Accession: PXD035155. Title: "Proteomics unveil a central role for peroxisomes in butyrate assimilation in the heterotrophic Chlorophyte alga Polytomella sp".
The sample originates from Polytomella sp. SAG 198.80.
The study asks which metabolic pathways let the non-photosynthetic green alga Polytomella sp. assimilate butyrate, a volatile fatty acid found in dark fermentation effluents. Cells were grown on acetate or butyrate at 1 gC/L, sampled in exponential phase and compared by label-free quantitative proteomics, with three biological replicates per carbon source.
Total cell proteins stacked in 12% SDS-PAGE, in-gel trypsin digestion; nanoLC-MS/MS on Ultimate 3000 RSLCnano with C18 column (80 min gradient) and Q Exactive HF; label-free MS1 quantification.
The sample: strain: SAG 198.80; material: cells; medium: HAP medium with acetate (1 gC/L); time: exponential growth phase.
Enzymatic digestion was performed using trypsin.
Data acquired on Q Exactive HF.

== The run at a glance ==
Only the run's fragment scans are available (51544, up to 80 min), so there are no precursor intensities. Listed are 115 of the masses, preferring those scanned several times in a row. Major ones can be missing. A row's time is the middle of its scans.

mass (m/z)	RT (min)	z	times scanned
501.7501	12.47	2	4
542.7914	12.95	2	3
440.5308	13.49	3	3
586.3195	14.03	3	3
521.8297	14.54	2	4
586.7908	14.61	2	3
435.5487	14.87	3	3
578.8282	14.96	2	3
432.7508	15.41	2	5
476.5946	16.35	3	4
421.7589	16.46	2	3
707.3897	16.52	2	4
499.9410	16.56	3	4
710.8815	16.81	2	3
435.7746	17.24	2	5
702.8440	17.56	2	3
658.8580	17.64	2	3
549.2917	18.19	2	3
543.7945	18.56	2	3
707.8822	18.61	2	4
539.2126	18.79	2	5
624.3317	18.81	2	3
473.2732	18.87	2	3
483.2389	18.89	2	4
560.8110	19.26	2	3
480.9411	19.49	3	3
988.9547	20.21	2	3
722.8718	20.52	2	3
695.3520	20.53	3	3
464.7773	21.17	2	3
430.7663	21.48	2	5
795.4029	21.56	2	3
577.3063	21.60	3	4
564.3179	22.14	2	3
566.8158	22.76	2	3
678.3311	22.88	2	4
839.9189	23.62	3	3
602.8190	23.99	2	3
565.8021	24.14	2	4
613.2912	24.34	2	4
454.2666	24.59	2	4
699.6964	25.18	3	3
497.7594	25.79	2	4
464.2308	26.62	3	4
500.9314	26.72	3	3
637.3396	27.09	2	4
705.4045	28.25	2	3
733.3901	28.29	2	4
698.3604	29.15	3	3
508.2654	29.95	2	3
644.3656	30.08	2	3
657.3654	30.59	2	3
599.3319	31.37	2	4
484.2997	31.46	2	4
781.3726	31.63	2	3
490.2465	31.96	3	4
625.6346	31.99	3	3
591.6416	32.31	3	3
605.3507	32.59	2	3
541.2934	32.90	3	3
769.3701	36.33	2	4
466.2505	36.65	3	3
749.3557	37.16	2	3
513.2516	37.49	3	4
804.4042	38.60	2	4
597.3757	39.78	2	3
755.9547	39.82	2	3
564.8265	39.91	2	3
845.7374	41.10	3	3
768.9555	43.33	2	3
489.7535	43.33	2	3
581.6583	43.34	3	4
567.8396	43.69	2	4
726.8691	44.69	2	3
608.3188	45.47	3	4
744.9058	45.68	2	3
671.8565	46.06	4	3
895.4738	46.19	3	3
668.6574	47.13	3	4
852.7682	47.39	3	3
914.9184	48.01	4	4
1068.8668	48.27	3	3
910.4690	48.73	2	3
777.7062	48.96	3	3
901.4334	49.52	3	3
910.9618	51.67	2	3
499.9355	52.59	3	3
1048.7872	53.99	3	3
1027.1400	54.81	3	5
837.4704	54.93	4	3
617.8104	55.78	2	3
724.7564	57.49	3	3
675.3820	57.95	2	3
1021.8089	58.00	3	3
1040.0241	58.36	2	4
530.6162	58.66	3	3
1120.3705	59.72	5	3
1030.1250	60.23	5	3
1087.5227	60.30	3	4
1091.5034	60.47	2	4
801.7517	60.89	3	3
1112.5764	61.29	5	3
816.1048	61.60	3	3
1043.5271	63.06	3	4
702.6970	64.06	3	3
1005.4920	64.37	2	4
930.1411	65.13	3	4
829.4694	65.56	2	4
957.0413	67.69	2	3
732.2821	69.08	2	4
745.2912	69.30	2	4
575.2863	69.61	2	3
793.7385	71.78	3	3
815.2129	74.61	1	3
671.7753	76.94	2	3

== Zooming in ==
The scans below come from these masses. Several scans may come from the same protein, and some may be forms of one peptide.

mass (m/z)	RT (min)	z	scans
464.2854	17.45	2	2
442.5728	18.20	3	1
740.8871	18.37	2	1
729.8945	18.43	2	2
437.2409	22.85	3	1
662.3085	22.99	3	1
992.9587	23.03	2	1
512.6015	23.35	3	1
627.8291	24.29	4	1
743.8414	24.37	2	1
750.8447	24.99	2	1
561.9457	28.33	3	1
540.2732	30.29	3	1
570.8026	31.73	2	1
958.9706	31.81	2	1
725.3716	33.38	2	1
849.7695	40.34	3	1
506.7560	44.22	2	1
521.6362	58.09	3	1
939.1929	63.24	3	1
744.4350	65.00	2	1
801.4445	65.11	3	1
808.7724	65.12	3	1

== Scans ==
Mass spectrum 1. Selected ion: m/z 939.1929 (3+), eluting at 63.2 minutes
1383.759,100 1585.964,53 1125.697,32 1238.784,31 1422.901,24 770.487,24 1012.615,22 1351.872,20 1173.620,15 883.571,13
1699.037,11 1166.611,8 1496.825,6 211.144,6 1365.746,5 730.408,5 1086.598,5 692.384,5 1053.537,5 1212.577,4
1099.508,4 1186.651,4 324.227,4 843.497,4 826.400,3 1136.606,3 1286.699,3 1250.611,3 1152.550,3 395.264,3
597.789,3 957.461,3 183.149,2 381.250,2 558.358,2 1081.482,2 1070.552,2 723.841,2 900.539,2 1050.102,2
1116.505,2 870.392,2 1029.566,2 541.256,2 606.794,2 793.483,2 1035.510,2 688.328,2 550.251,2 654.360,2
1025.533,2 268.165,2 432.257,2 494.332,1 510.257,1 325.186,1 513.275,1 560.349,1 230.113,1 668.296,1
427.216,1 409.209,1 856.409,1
Ion assignments: {"y4": 432.257, "y5": 560.349, "y7": 770.487, "y8": 883.571, "y9": 1012.615, "y10": 1125.697, "y11": 1238.784, "y12": 1351.872, "y13": 1422.901, "y14": 1585.964, "y14^2+": 793.483, "y15": 1699.037, "y16^2+": 900.539, "y19^2+": 1050.102, "y22^2+": 1186.651, "b2": 230.113, "b3-H2O": 325.186, "b4-NH3": 427.216, "b9-H2O": 870.392, "b11-H2O": 1099.508, "b12-H2O": 1212.577, "internal LP-CO": 183.149, "internal LP": 211.144, "internal LPL": 324.227}
Ranked matches: {"QTLTTGDGNQTIYALLLELPLKGSLR": "very strong"}
From: Alpha-glucan water dikinase-like N-terminal Ig-like domain-containing protein (PPAR00522_LOCUS14156, A0A7S0V7M8, Polytomella parva)

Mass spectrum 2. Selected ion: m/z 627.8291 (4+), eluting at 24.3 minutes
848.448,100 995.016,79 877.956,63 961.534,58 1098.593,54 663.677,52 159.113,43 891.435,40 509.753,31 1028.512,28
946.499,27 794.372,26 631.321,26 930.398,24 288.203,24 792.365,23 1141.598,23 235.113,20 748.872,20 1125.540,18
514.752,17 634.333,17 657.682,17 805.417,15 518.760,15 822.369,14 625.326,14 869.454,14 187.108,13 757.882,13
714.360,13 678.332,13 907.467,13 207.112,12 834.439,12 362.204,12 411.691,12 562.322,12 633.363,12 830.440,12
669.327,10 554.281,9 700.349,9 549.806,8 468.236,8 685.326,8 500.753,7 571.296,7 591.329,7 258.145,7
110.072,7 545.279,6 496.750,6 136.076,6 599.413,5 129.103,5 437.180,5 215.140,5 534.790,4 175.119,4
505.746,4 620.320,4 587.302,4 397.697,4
Ion assignments: {"y3": 362.204, "y5": 562.322, "y6": 633.363, "y8": 848.448, "y9": 961.534, "y10": 1098.593, "y10^2+": 549.806, "y15^2+": 834.439, "y16^2+": 877.956, "y17^3+": 631.321, "y18^2+": 995.016, "y18^3+": 663.677, "b2": 187.108, "b3": 258.145, "b15^3+": 554.281, "y1-H2O": 129.103, "y8-H2O": 830.440, "a2": 159.113, "internal PHSD": 437.180, "imm H": 110.072, "imm Y": 136.076}
Ranked matches: {"SVAYVPHSDQLNVHISQASLSQK": "very strong"}
From: Nucleoplasmin-like domain-containing protein (PPAR00522_LOCUS6396, A0A7S0UVZ9, Polytomella parva)

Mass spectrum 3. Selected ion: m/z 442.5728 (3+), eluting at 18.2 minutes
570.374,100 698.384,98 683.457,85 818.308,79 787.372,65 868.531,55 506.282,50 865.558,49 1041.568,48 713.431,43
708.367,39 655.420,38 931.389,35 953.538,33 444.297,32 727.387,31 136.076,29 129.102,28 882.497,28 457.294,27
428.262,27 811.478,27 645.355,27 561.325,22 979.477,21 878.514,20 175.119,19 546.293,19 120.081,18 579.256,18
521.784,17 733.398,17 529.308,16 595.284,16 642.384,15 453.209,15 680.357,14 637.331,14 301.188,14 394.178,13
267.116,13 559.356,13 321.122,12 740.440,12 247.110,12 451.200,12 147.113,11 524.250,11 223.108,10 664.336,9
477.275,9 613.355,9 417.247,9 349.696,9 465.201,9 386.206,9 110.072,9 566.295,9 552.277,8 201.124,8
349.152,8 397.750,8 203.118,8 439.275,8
Ion assignments: {"y1": 147.113, "y3": 301.188, "y4": 457.294, "y5": 570.374, "y6": 683.457, "y8": 868.531, "y1-H2O": 129.102, "y4-H2O": 439.275, "y7-NH3^2+": 397.750, "b3-CH4SO": 394.178, "b4-CH4SO": 451.200, "b5-CH4SO": 579.256, "a2": 267.116, "internal YGQ": 349.152, "imm F": 120.081, "imm Y": 136.076}
Ranked matches: {"M[+15.9949]FYGQIIRPGK": "very strong"}
From: Nucleoplasmin-like domain-containing protein (PPAR00522_LOCUS6396, A0A7S0UVZ9, Polytomella parva)

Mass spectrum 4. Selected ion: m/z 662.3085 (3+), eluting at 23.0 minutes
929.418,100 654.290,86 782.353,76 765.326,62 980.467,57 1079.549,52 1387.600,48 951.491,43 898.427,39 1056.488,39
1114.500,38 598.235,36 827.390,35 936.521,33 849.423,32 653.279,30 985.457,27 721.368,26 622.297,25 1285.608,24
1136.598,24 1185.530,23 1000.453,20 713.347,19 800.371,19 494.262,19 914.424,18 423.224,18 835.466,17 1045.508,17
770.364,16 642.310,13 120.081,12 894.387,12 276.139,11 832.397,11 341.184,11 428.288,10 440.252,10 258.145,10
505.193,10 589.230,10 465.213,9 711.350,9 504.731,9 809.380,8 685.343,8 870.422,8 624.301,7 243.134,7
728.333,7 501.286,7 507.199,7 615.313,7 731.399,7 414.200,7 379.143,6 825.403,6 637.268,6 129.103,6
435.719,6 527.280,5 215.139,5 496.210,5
Ion assignments: {"y3": 423.224, "y4": 494.262, "y5": 654.290, "y6": 782.353, "y7": 929.418, "y7^2+": 465.213, "y8": 1000.453, "y10": 1114.500, "y11": 1185.530, "y13": 1387.600, "b7": 685.343, "b8": 800.371, "b11": 985.457, "b12": 1056.488, "y1-H2O": 129.103, "y2-H2O": 258.145, "y5-NH3": 637.268, "y6-NH3": 765.326, "internal PDK": 341.184, "internal C[+57.0215]AF": 379.143, "internal PDKV": 440.252, "internal AFQC[+57.0215]": 507.199, "internal PDKVS": 527.280, "internal PDKVSD": 642.310, "imm F": 120.081}
Ranked matches: {"ASPDKVSDAGGAFQC[+57.0215]AFEK": "very strong"}
From: Alpha-glucan water dikinase-like N-terminal Ig-like domain-containing protein (PPAR00522_LOCUS14156, A0A7S0V7M8, Polytomella parva)

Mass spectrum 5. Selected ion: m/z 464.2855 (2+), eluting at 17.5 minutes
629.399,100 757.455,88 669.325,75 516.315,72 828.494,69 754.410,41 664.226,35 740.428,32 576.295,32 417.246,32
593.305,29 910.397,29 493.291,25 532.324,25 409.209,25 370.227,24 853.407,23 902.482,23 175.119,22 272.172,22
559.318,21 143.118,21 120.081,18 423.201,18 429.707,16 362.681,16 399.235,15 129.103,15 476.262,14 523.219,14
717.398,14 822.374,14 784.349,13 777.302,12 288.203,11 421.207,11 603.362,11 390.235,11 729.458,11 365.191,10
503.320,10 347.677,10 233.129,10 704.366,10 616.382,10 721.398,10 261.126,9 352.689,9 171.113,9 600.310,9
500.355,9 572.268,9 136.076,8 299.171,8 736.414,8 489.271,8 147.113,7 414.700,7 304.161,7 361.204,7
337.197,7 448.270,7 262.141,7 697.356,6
Ion assignments: {"y1": 175.119, "y2": 304.161, "y3": 417.246, "y4": 516.315, "y5": 629.399, "y6": 757.455, "y7": 828.494, "b2": 171.113, "b3": 299.171, "y3-H2O": 399.235, "y6-NH3": 740.428, "y6-H2O^2+": 370.227, "a2": 143.118}
Ranked matches: {"VAQLVIER": "very strong"}
From: Deoxyuridine 5'-triphosphate nucleotidohydrolase (PPAR00522_LOCUS9159, A0A7S0V2X7, Polytomella parva)

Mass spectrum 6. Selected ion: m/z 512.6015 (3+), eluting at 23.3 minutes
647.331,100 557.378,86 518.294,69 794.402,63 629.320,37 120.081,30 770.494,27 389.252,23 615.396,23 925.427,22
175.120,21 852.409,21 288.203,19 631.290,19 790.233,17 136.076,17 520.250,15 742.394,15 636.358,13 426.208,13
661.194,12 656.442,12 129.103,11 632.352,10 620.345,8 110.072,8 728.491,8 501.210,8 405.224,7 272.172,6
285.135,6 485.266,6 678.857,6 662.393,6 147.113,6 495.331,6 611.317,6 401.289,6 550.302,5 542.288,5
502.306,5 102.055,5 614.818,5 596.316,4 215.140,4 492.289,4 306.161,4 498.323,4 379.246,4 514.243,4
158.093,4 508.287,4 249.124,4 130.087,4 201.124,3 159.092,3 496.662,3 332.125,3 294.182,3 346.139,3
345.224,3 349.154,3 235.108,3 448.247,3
Ion assignments: {"y1": 175.120, "y2": 288.203, "y3": 389.252, "y4": 518.294, "y5": 647.331, "y6": 794.402, "b3": 379.246, "b6": 742.394, "y1-NH3": 158.093, "b5-NH3": 596.316, "internal TL": 215.140, "internal FS": 235.108, "internal HF": 285.135, "internal HFSE": 501.210, "imm E": 102.055, "imm H": 110.072, "imm F": 120.081}
Ranked matches: {"KIHFSEFEETLR": "very strong"}
From: Deoxyuridine 5'-triphosphate nucleotidohydrolase (PPAR00522_LOCUS9159, A0A7S0V2X7, Polytomella parva)

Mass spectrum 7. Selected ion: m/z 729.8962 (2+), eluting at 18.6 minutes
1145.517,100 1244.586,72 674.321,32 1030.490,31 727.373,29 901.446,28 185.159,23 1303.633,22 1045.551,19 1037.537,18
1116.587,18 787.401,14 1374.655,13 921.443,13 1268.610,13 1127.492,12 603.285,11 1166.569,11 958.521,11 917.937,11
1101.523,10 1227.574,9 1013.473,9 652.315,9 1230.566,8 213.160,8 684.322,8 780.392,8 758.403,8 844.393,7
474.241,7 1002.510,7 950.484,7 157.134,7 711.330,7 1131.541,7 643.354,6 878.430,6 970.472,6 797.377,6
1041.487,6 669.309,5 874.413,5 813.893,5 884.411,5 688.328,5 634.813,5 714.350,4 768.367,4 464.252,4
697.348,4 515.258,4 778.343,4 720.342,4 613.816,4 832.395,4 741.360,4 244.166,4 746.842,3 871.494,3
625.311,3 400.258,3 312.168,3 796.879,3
Ion assignments: {"y2": 244.166, "y7": 758.403, "y8": 871.494, "y9": 958.521, "y10": 1045.551, "y11": 1116.587, "y12-H2O^2+": 613.816}
Ranked matches: {"LTQASSIDTANLPK": "strong"}
From: Alpha-glucan water dikinase-like N-terminal Ig-like domain-containing protein (PPAR00522_LOCUS14156, A0A7S0V7M8, Polytomella parva)

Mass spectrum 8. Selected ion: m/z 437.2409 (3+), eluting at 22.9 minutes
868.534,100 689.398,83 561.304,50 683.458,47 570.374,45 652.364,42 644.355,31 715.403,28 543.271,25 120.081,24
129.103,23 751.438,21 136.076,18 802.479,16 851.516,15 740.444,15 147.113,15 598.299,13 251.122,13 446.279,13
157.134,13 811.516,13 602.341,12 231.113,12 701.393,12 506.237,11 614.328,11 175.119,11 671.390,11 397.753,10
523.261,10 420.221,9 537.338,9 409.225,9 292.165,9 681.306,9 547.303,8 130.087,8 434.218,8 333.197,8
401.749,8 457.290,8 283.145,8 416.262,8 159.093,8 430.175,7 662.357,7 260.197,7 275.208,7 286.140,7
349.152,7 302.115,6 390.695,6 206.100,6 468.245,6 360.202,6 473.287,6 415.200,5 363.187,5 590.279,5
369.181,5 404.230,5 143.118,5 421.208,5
Against scan 3, the neutral mass is about 16.00 Da lighter. The peaks in common include that scan's y1, y4, y5, y6 and y8.
Ion assignments: {"y1": 147.113, "y4": 457.290, "y5": 570.374, "y6": 683.458, "y7": 811.516, "y8": 868.534, "y1-H2O": 129.103, "y1-NH3": 130.087, "y7-NH3^2+": 397.753, "y8-NH3": 851.516, "a2": 251.122, "internal YGQ": 349.152, "imm F": 120.081, "imm Y": 136.076}
Ranked matches: {"MFYGQIIRPGK": "very strong"}
From: Nucleoplasmin-like domain-containing protein (PPAR00522_LOCUS6396, A0A7S0UVZ9, Polytomella parva)

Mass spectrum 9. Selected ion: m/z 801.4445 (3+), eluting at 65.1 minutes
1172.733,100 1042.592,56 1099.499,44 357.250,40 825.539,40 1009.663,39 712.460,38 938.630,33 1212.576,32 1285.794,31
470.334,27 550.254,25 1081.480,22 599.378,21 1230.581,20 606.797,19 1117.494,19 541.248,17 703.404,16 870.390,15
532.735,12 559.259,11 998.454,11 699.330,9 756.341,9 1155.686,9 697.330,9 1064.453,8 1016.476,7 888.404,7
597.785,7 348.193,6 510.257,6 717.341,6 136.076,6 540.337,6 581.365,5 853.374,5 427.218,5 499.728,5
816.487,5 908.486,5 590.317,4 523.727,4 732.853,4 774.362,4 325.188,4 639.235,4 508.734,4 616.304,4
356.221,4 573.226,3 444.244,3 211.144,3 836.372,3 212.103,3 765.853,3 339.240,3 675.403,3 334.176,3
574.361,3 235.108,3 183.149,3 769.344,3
Relative to scan 1, this peptide measures about 413.25 Da lighter. Shifted by that mass: that scan's y7 to 357.250 (y3 here), y8 to 470.334 (y4 here), y9 to 599.378 (y5 here), y10 to 712.460 (y6 here), y11 to 825.539 (y7 here).
Ion assignments: {"y3": 357.250, "y4": 470.334, "y5": 599.378, "y6": 712.460, "y7": 825.539, "y8": 938.630, "y9": 1009.663, "y10": 1172.733, "y11": 1285.794, "b4": 444.244, "b7": 717.341, "b8": 774.362, "b9": 888.404, "b10": 1016.476, "b11": 1117.494, "b12": 1230.581, "y3-H2O": 339.240, "y5-H2O": 581.365, "y10-NH3": 1155.686, "b2-H2O": 212.103, "b3-H2O": 325.188, "b4-NH3": 427.218, "b7-H2O": 699.330, "b8-H2O": 756.341, "b9-H2O": 870.390, "b10-H2O": 998.454, "b11-H2O": 1099.499, "b12-H2O": 1212.576, "internal LP-CO": 183.149, "internal LP": 211.144, "internal YA": 235.108, "internal IYA": 348.193, "imm Y": 136.076}
Ranked matches: {"QTLTTGDGNQTIYALLLELPLK": "very strong"}
From: Alpha-glucan water dikinase-like N-terminal Ig-like domain-containing protein (PPAR00522_LOCUS14156, A0A7S0V7M8, Polytomella parva)

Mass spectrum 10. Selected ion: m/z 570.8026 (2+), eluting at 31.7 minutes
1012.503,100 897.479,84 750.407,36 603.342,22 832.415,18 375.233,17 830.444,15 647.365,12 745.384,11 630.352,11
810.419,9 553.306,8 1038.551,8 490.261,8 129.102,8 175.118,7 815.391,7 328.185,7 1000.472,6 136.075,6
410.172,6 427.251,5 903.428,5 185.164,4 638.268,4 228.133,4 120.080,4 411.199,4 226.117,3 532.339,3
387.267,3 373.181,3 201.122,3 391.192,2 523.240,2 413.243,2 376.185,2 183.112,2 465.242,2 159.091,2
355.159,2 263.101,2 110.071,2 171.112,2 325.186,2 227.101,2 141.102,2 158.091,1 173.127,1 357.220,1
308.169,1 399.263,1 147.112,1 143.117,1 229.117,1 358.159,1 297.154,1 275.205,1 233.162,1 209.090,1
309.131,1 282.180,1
Ion assignments: {"y1": 175.118, "y3": 375.233, "y4": 490.261, "y5": 603.342, "y6": 750.407, "y7": 897.479, "y8": 1012.503, "b3": 391.192, "y1-NH3": 158.091, "y3-H2O": 357.220, "b2-H2O": 226.117, "b2-NH3": 227.101, "b3-H2O": 373.181, "internal LS-CO": 173.127, "internal LS-H2O": 183.112, "internal LS": 201.122, "internal ID": 229.117, "internal DF": 263.101, "internal FID": 376.185, "internal DFF": 410.172, "imm F": 120.080}
Ranked matches: {"KDFFIDLSR": "very strong"}
From: Alpha-glucan water dikinase-like N-terminal Ig-like domain-containing protein (PPAR00522_LOCUS14156, A0A7S0V7M8, Polytomella parva)

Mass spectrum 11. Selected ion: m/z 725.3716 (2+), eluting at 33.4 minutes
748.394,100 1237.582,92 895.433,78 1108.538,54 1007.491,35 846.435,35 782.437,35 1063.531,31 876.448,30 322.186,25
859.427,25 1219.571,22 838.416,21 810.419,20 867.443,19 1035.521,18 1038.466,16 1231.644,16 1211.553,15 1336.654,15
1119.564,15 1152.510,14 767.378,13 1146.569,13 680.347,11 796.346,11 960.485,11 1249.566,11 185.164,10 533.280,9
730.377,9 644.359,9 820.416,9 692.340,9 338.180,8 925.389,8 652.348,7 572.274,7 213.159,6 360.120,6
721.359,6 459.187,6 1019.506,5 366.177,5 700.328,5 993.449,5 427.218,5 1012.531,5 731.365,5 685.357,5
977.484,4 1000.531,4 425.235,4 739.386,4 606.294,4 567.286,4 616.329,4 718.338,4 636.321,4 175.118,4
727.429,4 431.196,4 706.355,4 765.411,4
Ion assignments: {"y1": 175.118, "y9": 1108.538, "y10": 1237.582, "y11": 1336.654, "b2": 213.159, "y10-H2O": 1219.571, "a2": 185.164}
Ranked matches: {"LVEEFMVLANER": "weak"}
From: RNB domain-containing protein (PPAR00522_LOCUS3216, A0A7S0USE3, Polytomella parva), if the peptide is right

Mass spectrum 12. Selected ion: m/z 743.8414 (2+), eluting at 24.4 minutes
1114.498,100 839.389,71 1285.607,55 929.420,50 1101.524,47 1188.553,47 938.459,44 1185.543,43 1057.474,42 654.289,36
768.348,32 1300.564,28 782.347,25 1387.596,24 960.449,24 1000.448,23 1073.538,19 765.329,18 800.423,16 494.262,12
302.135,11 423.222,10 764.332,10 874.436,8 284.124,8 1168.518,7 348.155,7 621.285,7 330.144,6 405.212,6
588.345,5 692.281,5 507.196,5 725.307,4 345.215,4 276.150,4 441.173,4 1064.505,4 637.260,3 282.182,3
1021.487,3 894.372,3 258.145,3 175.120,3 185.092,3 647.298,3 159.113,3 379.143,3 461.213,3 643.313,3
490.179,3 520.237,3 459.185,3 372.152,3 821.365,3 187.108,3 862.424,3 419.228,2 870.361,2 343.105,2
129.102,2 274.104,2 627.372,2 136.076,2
Against scan 4, the neutral mass is about 498.24 Da lighter. The peaks in common include scan 4's y4, y5, y6, y7, y8, y10, y11 and y13. Moved by the same mass: that scan's b7 to 187.108 (b2 here), b8 to 302.135 (b3 here).
Ion assignments: {"y2": 276.150, "y3": 423.222, "y4": 494.262, "y5": 654.289, "y6": 782.347, "y7": 929.420, "y8": 1000.448, "y9": 1057.474, "y10": 1114.498, "y11": 1185.543, "y12": 1300.564, "y13": 1387.596, "b2": 187.108, "b3": 302.135, "y1-H2O": 129.102, "y2-H2O": 258.145, "y3-H2O": 405.212, "y5-NH3": 637.260, "y6-H2O": 764.332, "y6-NH3": 765.329, "y9-H2O^2+": 520.237, "y11-NH3": 1168.518, "b3-H2O": 284.124, "a2": 159.113, "internal SDA": 274.104, "internal AFE-H2O": 330.144, "internal AFE": 348.155, "internal C[+57.0215]AF": 379.143}
Ranked matches: {"VSDAGGAFQC[+57.0215]AFEK": "very strong"}
From: Alpha-glucan water dikinase-like N-terminal Ig-like domain-containing protein (PPAR00522_LOCUS14156, A0A7S0V7M8, Polytomella parva)

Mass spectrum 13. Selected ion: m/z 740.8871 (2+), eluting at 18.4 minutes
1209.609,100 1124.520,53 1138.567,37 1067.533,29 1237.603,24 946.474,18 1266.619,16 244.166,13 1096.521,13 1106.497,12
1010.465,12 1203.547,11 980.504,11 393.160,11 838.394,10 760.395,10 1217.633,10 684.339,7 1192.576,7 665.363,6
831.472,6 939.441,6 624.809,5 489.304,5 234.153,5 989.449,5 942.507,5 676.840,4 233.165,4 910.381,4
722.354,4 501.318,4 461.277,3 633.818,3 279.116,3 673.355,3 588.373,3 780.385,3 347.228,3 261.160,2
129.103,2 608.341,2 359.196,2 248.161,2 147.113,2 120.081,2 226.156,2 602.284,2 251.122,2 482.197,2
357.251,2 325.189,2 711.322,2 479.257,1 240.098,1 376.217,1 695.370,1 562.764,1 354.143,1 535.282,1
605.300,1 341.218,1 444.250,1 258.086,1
Compared with scan 7, the neutral mass is about 21.98 Da heavier. Shared peaks include scan 7's y2. Shifted by that mass: that scan's y7 to 780.385, y9 to 980.504, y10 to 1067.533, y11 to 1138.567.
Ion assignments: {"y1": 147.113, "y2": 244.166, "y3": 357.251, "y7": 780.385, "y9": 980.504, "y10": 1067.533, "y11": 1138.567, "y12": 1266.619, "y12^2+": 633.818, "y13^2+": 684.339, "b8": 838.394, "b9": 939.441, "b10": 1010.465, "b11": 1124.520, "b12": 1237.603, "y1-H2O": 129.103, "y2-H2O": 226.156, "y12-H2O^2+": 624.809, "b3-H2O": 325.189, "b11-H2O": 1106.497, "a11": 1096.521, "a12": 1209.609}
Ranked matches: {"LTQASSIDTANLPK plus a sodium ion in place of a proton (+21.982 Da), site not determined": "strong"}
From: Alpha-glucan water dikinase-like N-terminal Ig-like domain-containing protein (PPAR00522_LOCUS14156, A0A7S0V7M8, Polytomella parva)

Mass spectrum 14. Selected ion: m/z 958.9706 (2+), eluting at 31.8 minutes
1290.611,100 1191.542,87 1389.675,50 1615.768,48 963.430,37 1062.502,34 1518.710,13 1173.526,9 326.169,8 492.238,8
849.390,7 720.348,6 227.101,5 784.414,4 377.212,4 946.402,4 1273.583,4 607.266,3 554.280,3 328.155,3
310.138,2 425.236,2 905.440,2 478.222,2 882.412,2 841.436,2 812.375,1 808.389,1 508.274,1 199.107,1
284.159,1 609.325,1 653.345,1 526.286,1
Ion assignments: {"y3": 377.212, "y4": 492.238, "y5": 607.266, "y6": 720.348, "y7": 849.390, "y8": 963.430, "y9": 1062.502, "y10": 1191.542, "y11": 1290.611, "y12": 1389.675, "y13": 1518.710, "y14": 1615.768, "y14^2+": 808.389, "y8-NH3": 946.402, "y10-H2O": 1173.526, "y11-NH3": 1273.583, "b3-H2O": 284.159, "b6-H2O": 609.325, "internal TP": 199.107, "internal PE": 227.101, "internal PEV": 326.169, "internal PEVV": 425.236, "internal PEVVE": 554.280, "internal PEVVEV": 653.345}
Ranked matches: {"ISTPEVVEVNELDDTTR": "very strong"}
From: Deoxyuridine 5'-triphosphate nucleotidohydrolase (PPAR00522_LOCUS9159, A0A7S0V2X7, Polytomella parva)

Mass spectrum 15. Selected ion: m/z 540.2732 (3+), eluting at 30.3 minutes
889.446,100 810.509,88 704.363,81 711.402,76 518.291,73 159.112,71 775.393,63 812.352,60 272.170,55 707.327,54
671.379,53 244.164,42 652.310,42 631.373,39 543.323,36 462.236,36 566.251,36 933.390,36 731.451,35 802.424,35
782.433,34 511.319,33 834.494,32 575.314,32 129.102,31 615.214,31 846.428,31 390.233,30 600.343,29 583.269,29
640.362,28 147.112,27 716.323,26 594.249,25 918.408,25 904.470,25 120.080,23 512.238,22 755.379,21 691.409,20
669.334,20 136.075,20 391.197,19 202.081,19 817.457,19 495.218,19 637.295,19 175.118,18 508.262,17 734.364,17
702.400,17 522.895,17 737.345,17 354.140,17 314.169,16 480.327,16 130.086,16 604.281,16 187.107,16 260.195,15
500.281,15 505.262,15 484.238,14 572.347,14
Ion assignments: {"y1": 147.112, "y2": 244.164, "y3": 391.197, "y4": 462.236, "y5": 575.314, "y6": 704.363, "y7": 775.393, "y8": 846.428, "b2": 202.081, "y1-H2O": 129.102, "y1-NH3": 130.086, "y5-CH4SO": 511.319, "y6-CH4SO": 640.362, "y7-CH4SO": 711.402, "y8-CH4SO": 782.433, "b6-H2O": 512.238, "b7-H2O": 583.269, "b9-H2O": 755.379}
Ranked matches: {"SNSAGLAATAAELAM[+15.9949]PK": "very strong"}
From: Alpha-glucan water dikinase-like N-terminal Ig-like domain-containing protein (PPAR00522_LOCUS14156, A0A7S0V7M8, Polytomella parva)
Probable co-eluting peptide: C[+57.0215]TTDHISMAGPWLK/3 at m/z 539.59, with y2 260.195, y4 543.323, y5 600.343, b5 615.214, y6 671.379, y7 802.424

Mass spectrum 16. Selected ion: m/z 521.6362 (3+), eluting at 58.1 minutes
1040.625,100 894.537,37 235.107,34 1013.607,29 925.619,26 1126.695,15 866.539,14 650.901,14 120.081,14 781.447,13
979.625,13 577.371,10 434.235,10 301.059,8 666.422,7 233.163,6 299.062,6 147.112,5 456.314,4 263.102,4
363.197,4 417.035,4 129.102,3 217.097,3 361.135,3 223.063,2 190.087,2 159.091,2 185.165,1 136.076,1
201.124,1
Ion assignments: {"y1": 147.112, "y4": 456.314, "y8": 925.619, "y10^2+": 577.371, "y11^2+": 650.901, "b2": 263.102, "y1-H2O": 129.102, "a2": 235.107, "imm F": 120.081}
Ranked matches: {"DFFIDLSRLPVIK": "strong"}
From: Alpha-glucan water dikinase-like N-terminal Ig-like domain-containing protein (PPAR00522_LOCUS14156, A0A7S0V7M8, Polytomella parva)

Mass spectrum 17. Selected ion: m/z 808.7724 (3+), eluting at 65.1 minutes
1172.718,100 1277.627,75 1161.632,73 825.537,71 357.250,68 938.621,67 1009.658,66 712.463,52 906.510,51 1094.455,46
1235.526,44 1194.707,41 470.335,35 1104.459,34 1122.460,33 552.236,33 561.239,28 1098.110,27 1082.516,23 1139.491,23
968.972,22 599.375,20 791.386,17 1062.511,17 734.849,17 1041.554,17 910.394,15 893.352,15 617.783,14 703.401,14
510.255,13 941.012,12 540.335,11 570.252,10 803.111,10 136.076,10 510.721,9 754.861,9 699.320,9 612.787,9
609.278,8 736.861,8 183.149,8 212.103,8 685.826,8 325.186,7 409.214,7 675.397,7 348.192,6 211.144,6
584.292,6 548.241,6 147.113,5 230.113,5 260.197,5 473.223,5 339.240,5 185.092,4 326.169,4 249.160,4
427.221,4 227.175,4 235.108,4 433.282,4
Compared with scan 9, the neutral mass is about 21.98 Da heavier. Shared peaks include that scan's y3, y4, y5, y6, y7, y8, y9 and y10. Shifted by that mass: scan 9's b9 to 910.394, b11 to 1139.491.
Ion assignments: {"y1": 147.113, "y2": 260.197, "y3": 357.250, "y4": 470.335, "y5": 599.375, "y6": 712.463, "y7": 825.537, "y8": 938.621, "y9": 1009.658, "y10": 1172.718, "y19^2+": 1041.554, "y20^2+": 1098.110, "b2": 230.113, "b9": 910.394, "b11": 1139.491, "y3-H2O": 339.240, "b2-H2O": 212.103, "b3-H2O": 325.186, "b3-NH3": 326.169, "b4-NH3": 427.221, "b9-NH3": 893.352, "b11-NH3": 1122.460, "precursor-NH3^3+": 803.111, "internal LP-CO": 183.149, "internal LP": 211.144, "internal LL": 227.175, "internal YA": 235.108, "internal IYA": 348.192, "imm Y": 136.076}
Ranked matches: {"QTLTTGDGNQTIYALLLELPLK with a sodium ion in place of a proton (+21.982 Da) (unlocalised)": "strong"}
From: Alpha-glucan water dikinase-like N-terminal Ig-like domain-containing protein (PPAR00522_LOCUS14156, A0A7S0V7M8, Polytomella parva)

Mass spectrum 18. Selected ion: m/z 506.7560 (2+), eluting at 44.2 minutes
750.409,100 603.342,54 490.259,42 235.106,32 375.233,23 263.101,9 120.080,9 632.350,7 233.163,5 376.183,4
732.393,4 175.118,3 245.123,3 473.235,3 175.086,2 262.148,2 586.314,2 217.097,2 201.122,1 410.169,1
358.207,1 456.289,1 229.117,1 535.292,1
Compared with scan 10, the neutral mass is about 128.09 Da lighter. Recurring here: scan 10's y1, y3, y4, y5 and y6. Moved by the same mass: scan 10's b3 to 263.101 (b2 here).
Ion assignments: {"y1": 175.118, "y2": 262.148, "y3": 375.233, "y4": 490.259, "y5": 603.342, "y6": 750.409, "b2": 263.101, "b3": 410.169, "y2-NH3": 245.123, "y3-NH3": 358.207, "y4-NH3": 473.235, "y5-NH3": 586.314, "y6-H2O": 732.393, "a2": 235.106, "internal LS": 201.122, "internal ID": 229.117, "internal FID": 376.183, "imm F": 120.080}
Ranked matches: {"DFFIDLSR": "very strong"}
From: Alpha-glucan water dikinase-like N-terminal Ig-like domain-containing protein (PPAR00522_LOCUS14156, A0A7S0V7M8, Polytomella parva)

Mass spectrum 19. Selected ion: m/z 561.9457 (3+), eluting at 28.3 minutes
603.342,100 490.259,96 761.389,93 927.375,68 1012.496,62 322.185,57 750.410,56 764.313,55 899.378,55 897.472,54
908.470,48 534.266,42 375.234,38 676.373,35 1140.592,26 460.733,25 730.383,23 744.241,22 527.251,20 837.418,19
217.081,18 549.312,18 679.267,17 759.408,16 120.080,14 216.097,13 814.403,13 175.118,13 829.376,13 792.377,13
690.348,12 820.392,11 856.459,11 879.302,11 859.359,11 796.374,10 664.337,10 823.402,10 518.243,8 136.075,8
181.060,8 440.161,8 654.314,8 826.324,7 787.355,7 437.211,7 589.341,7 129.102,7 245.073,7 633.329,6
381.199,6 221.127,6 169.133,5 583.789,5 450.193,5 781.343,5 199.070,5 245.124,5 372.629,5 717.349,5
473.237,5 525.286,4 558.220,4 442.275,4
Relative to scan 10, the neutral mass is about 543.22 Da heavier. Shared peaks include that scan's y1, y3, y4, y5, y6, y7 and y8.
Ion assignments: {"y1": 175.118, "y3": 375.234, "y4": 490.259, "y5": 603.342, "y6": 750.410, "y7": 897.472, "y8": 1012.496, "y9": 1140.592, "b2": 245.073, "b7": 787.355, "y2-NH3": 245.124, "y4-NH3": 473.237, "b6-H2O": 654.314, "a2": 217.081, "imm F": 120.080}
Ranked matches: {"DEGNKKDFFIDLSR": "very strong"}
From: Alpha-glucan water dikinase-like N-terminal Ig-like domain-containing protein (PPAR00522_LOCUS14156, A0A7S0V7M8, Polytomella parva)

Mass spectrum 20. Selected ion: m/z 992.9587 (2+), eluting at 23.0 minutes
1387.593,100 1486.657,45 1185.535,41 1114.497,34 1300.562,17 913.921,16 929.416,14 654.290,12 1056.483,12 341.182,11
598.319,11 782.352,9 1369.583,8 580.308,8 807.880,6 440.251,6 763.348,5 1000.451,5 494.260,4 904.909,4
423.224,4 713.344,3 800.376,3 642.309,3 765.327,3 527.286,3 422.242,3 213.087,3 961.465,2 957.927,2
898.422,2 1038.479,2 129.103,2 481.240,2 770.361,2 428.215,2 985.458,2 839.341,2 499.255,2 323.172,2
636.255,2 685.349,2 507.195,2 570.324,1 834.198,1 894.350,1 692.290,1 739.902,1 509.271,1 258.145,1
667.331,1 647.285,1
The same neutral mass as scan 4, in a different charge state and at about the same time. The peaks in common include that scan's y4, y5, y6, y7, y8, y10, y11 and y13.
Ion assignments: {"y3": 423.224, "y4": 494.260, "y5": 654.290, "y6": 782.352, "y7": 929.416, "y8": 1000.451, "y10": 1114.497, "y11": 1185.535, "y12": 1300.562, "y13": 1387.593, "y14": 1486.657, "y15^2+": 807.880, "y17^2+": 913.921, "b5": 499.255, "b6": 598.319, "b7": 685.349, "b8": 800.376, "b11": 985.458, "y1-H2O": 129.103, "y2-H2O": 258.145, "y6-NH3": 765.327, "y13-H2O": 1369.583, "y17-H2O^2+": 904.909, "b5-H2O": 481.240, "b6-H2O": 580.308, "b12-H2O": 1038.479, "a6": 570.324, "internal PD": 213.087, "internal PDK": 341.182, "internal SPDK": 428.215, "internal PDKV": 440.251, "internal PDKVSD": 642.309}
Ranked matches: {"ASPDKVSDAGGAFQC[+57.0215]AFEK": "very strong"}
From: Alpha-glucan water dikinase-like N-terminal Ig-like domain-containing protein (PPAR00522_LOCUS14156, A0A7S0V7M8, Polytomella parva)

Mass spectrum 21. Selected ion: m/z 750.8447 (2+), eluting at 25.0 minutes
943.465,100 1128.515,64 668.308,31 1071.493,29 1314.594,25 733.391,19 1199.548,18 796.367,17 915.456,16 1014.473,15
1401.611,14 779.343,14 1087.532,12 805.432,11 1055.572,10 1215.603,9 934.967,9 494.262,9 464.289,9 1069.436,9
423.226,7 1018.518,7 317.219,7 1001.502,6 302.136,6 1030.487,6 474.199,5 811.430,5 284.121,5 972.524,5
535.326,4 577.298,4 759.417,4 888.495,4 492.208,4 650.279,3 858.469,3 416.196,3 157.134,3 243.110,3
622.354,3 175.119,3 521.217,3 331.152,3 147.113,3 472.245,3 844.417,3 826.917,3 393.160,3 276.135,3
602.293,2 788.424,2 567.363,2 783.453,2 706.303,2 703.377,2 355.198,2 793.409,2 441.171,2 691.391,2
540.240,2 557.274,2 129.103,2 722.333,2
Compared with scan 12, this peptide measures about 14.01 Da heavier. The peaks in common include that scan's b3, y3 and y4. Shifted by that mass: scan 12's y5 to 668.308, y6 to 796.367, y8 to 1014.473, y9 to 1071.493, y10 to 1128.515.
Ion assignments: {"y1": 147.113, "y3": 423.226, "y4": 494.262, "y5": 668.308, "y6": 796.367, "y8": 1014.473, "y9": 1071.493, "y10": 1128.515, "y11": 1199.548, "y13": 1401.611, "b3": 302.136, "y1-H2O": 129.103, "y6-NH3": 779.343, "b3-H2O": 284.121, "b7-H2O": 540.240, "internal FQ": 276.135, "internal C[+71.0371]AF": 393.160, "internal AFQC[+71.0371]": 521.217}
Ranked matches: {"VSDAGGAFQC[+71.0371]AFEK": "strong"}
From: Alpha-glucan water dikinase-like N-terminal Ig-like domain-containing protein (PPAR00522_LOCUS14156, A0A7S0V7M8, Polytomella parva)

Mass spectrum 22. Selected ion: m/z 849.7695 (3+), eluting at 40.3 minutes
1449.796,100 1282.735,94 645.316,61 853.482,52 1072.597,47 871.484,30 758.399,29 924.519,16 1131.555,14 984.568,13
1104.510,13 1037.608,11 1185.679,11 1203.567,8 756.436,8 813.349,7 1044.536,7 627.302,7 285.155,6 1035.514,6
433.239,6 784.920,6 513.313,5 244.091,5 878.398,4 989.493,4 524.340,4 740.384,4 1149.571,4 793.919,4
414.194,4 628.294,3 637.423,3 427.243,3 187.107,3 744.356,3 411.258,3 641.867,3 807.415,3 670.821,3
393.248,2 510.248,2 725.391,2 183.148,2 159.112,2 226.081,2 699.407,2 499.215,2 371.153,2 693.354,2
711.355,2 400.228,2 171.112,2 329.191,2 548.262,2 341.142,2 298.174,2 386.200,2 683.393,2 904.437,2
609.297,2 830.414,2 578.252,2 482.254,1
Ion assignments: none
Ranked matches: no confident match

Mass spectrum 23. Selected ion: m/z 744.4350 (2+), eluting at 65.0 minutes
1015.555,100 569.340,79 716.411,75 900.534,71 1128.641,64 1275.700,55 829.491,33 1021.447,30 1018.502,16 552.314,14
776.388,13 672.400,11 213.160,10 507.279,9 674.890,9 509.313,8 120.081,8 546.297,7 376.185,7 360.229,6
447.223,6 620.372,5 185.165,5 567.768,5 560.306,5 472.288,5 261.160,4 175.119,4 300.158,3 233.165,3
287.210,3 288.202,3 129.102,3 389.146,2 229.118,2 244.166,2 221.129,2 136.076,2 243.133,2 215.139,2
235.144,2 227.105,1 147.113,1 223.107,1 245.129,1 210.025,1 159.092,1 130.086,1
Ion assignments: {"y1": 175.119, "y2": 288.202, "y4": 472.288, "y5": 569.340, "y6": 716.411, "y7": 829.491, "y8": 900.534, "y9": 1015.555, "y10": 1128.641, "y11": 1275.700, "b2": 213.160, "b3": 360.229, "y5-NH3": 552.314, "a2": 185.165, "internal LD": 229.118, "internal LF-CO": 233.165, "internal FP": 245.129, "internal LF": 261.160, "internal LDA": 300.158, "internal FLD": 376.185, "internal FLDA": 447.223, "imm F": 120.081}
Ranked matches: {"VLFLDALFPPSLR": "very strong"}
From: Glucosyltransferase 24 catalytic domain-containing protein (PPAR00522_LOCUS11147, A0A7S0V432, Polytomella parva)

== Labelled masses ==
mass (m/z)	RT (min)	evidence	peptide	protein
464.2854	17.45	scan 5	VAQLVIER	Deoxyuridine 5'-triphosphate nucleotidohydrolase (A0A7S0V2X7)
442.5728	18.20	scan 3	M[+15.9949]FYGQIIRPGK	Nucleoplasmin-like domain-containing protein (A0A7S0UVZ9)
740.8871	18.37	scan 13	LTQASSIDTANLPK + a sodium ion in place of a proton (+21.982 Da) (site open)	Alpha-glucan water dikinase-like N-terminal Ig-like domain-containing protein (A0A7S0V7M8)
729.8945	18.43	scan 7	LTQASSIDTANLPK	Alpha-glucan water dikinase-like N-terminal Ig-like domain-containing protein (A0A7S0V7M8)
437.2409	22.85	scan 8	MFYGQIIRPGK	Nucleoplasmin-like domain-containing protein (A0A7S0UVZ9)
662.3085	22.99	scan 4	ASPDKVSDAGGAFQC[+57.0215]AFEK	Alpha-glucan water dikinase-like N-terminal Ig-like domain-containing protein (A0A7S0V7M8)
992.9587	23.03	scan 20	ASPDKVSDAGGAFQC[+57.0215]AFEK	Alpha-glucan water dikinase-like N-terminal Ig-like domain-containing protein (A0A7S0V7M8)
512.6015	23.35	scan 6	KIHFSEFEETLR	Deoxyuridine 5'-triphosphate nucleotidohydrolase (A0A7S0V2X7)
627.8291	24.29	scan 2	SVAYVPHSDQLNVHISQASLSQK	Nucleoplasmin-like domain-containing protein (A0A7S0UVZ9)
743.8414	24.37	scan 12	VSDAGGAFQC[+57.0215]AFEK	Alpha-glucan water dikinase-like N-terminal Ig-like domain-containing protein (A0A7S0V7M8)
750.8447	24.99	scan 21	VSDAGGAFQC[+71.0371]AFEK	Alpha-glucan water dikinase-like N-terminal Ig-like domain-containing protein (A0A7S0V7M8)
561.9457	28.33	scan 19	DEGNKKDFFIDLSR	Alpha-glucan water dikinase-like N-terminal Ig-like domain-containing protein (A0A7S0V7M8)
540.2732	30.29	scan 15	SNSAGLAATAAELAM[+15.9949]PK	Alpha-glucan water dikinase-like N-terminal Ig-like domain-containing protein (A0A7S0V7M8)
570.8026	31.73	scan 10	KDFFIDLSR	Alpha-glucan water dikinase-like N-terminal Ig-like domain-containing protein (A0A7S0V7M8)
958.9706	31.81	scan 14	ISTPEVVEVNELDDTTR	Deoxyuridine 5'-triphosphate nucleotidohydrolase (A0A7S0V2X7)
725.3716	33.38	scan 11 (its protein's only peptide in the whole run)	LVEEFMVLANER (uncertain)	RNB domain-containing protein (A0A7S0USE3), if the peptide is right (rests on one peptide)
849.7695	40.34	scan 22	unassigned	-
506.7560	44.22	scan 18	DFFIDLSR	Alpha-glucan water dikinase-like N-terminal Ig-like domain-containing protein (A0A7S0V7M8)
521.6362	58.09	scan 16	DFFIDLSRLPVIK	Alpha-glucan water dikinase-like N-terminal Ig-like domain-containing protein (A0A7S0V7M8)
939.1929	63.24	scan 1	QTLTTGDGNQTIYALLLELPLKGSLR	Alpha-glucan water dikinase-like N-terminal Ig-like domain-containing protein (A0A7S0V7M8)
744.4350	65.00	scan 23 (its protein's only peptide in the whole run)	VLFLDALFPPSLR	Glucosyltransferase 24 catalytic domain-containing protein (A0A7S0V432) (rests on one peptide)
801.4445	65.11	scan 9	QTLTTGDGNQTIYALLLELPLK	Alpha-glucan water dikinase-like N-terminal Ig-like domain-containing protein (A0A7S0V7M8)
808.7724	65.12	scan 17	QTLTTGDGNQTIYALLLELPLK with a sodium ion in place of a proton (+21.982 Da); the site is not settled	Alpha-glucan water dikinase-like N-terminal Ig-like domain-containing protein (A0A7S0V7M8)

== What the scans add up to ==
- Scans 1, 4, 7, 9, 10, 12, 13, 15, 16, 17, 18, 19, 20 and 21: 10 peptides of Alpha-glucan water dikinase-like N-terminal Ig-like domain-containing protein (PPAR00522_LOCUS14156, A0A7S0V7M8, Polytomella parva). These scans cover residues 51-67, 100-113, 212-256 and 277-295 of its 296 residues.
- Scans 2, 3 and 8: 2 peptides of Nucleoplasmin-like domain-containing protein (PPAR00522_LOCUS6396, A0A7S0UVZ9, Polytomella parva). These scans cover residues 1-34 of its 127 residues.
- Scans 5, 6 and 14: 3 peptides of Deoxyuridine 5'-triphosphate nucleotidohydrolase (PPAR00522_LOCUS9159, A0A7S0V2X7, Polytomella parva). These scans cover residues 62-73 and 175-199 of its 209 residues.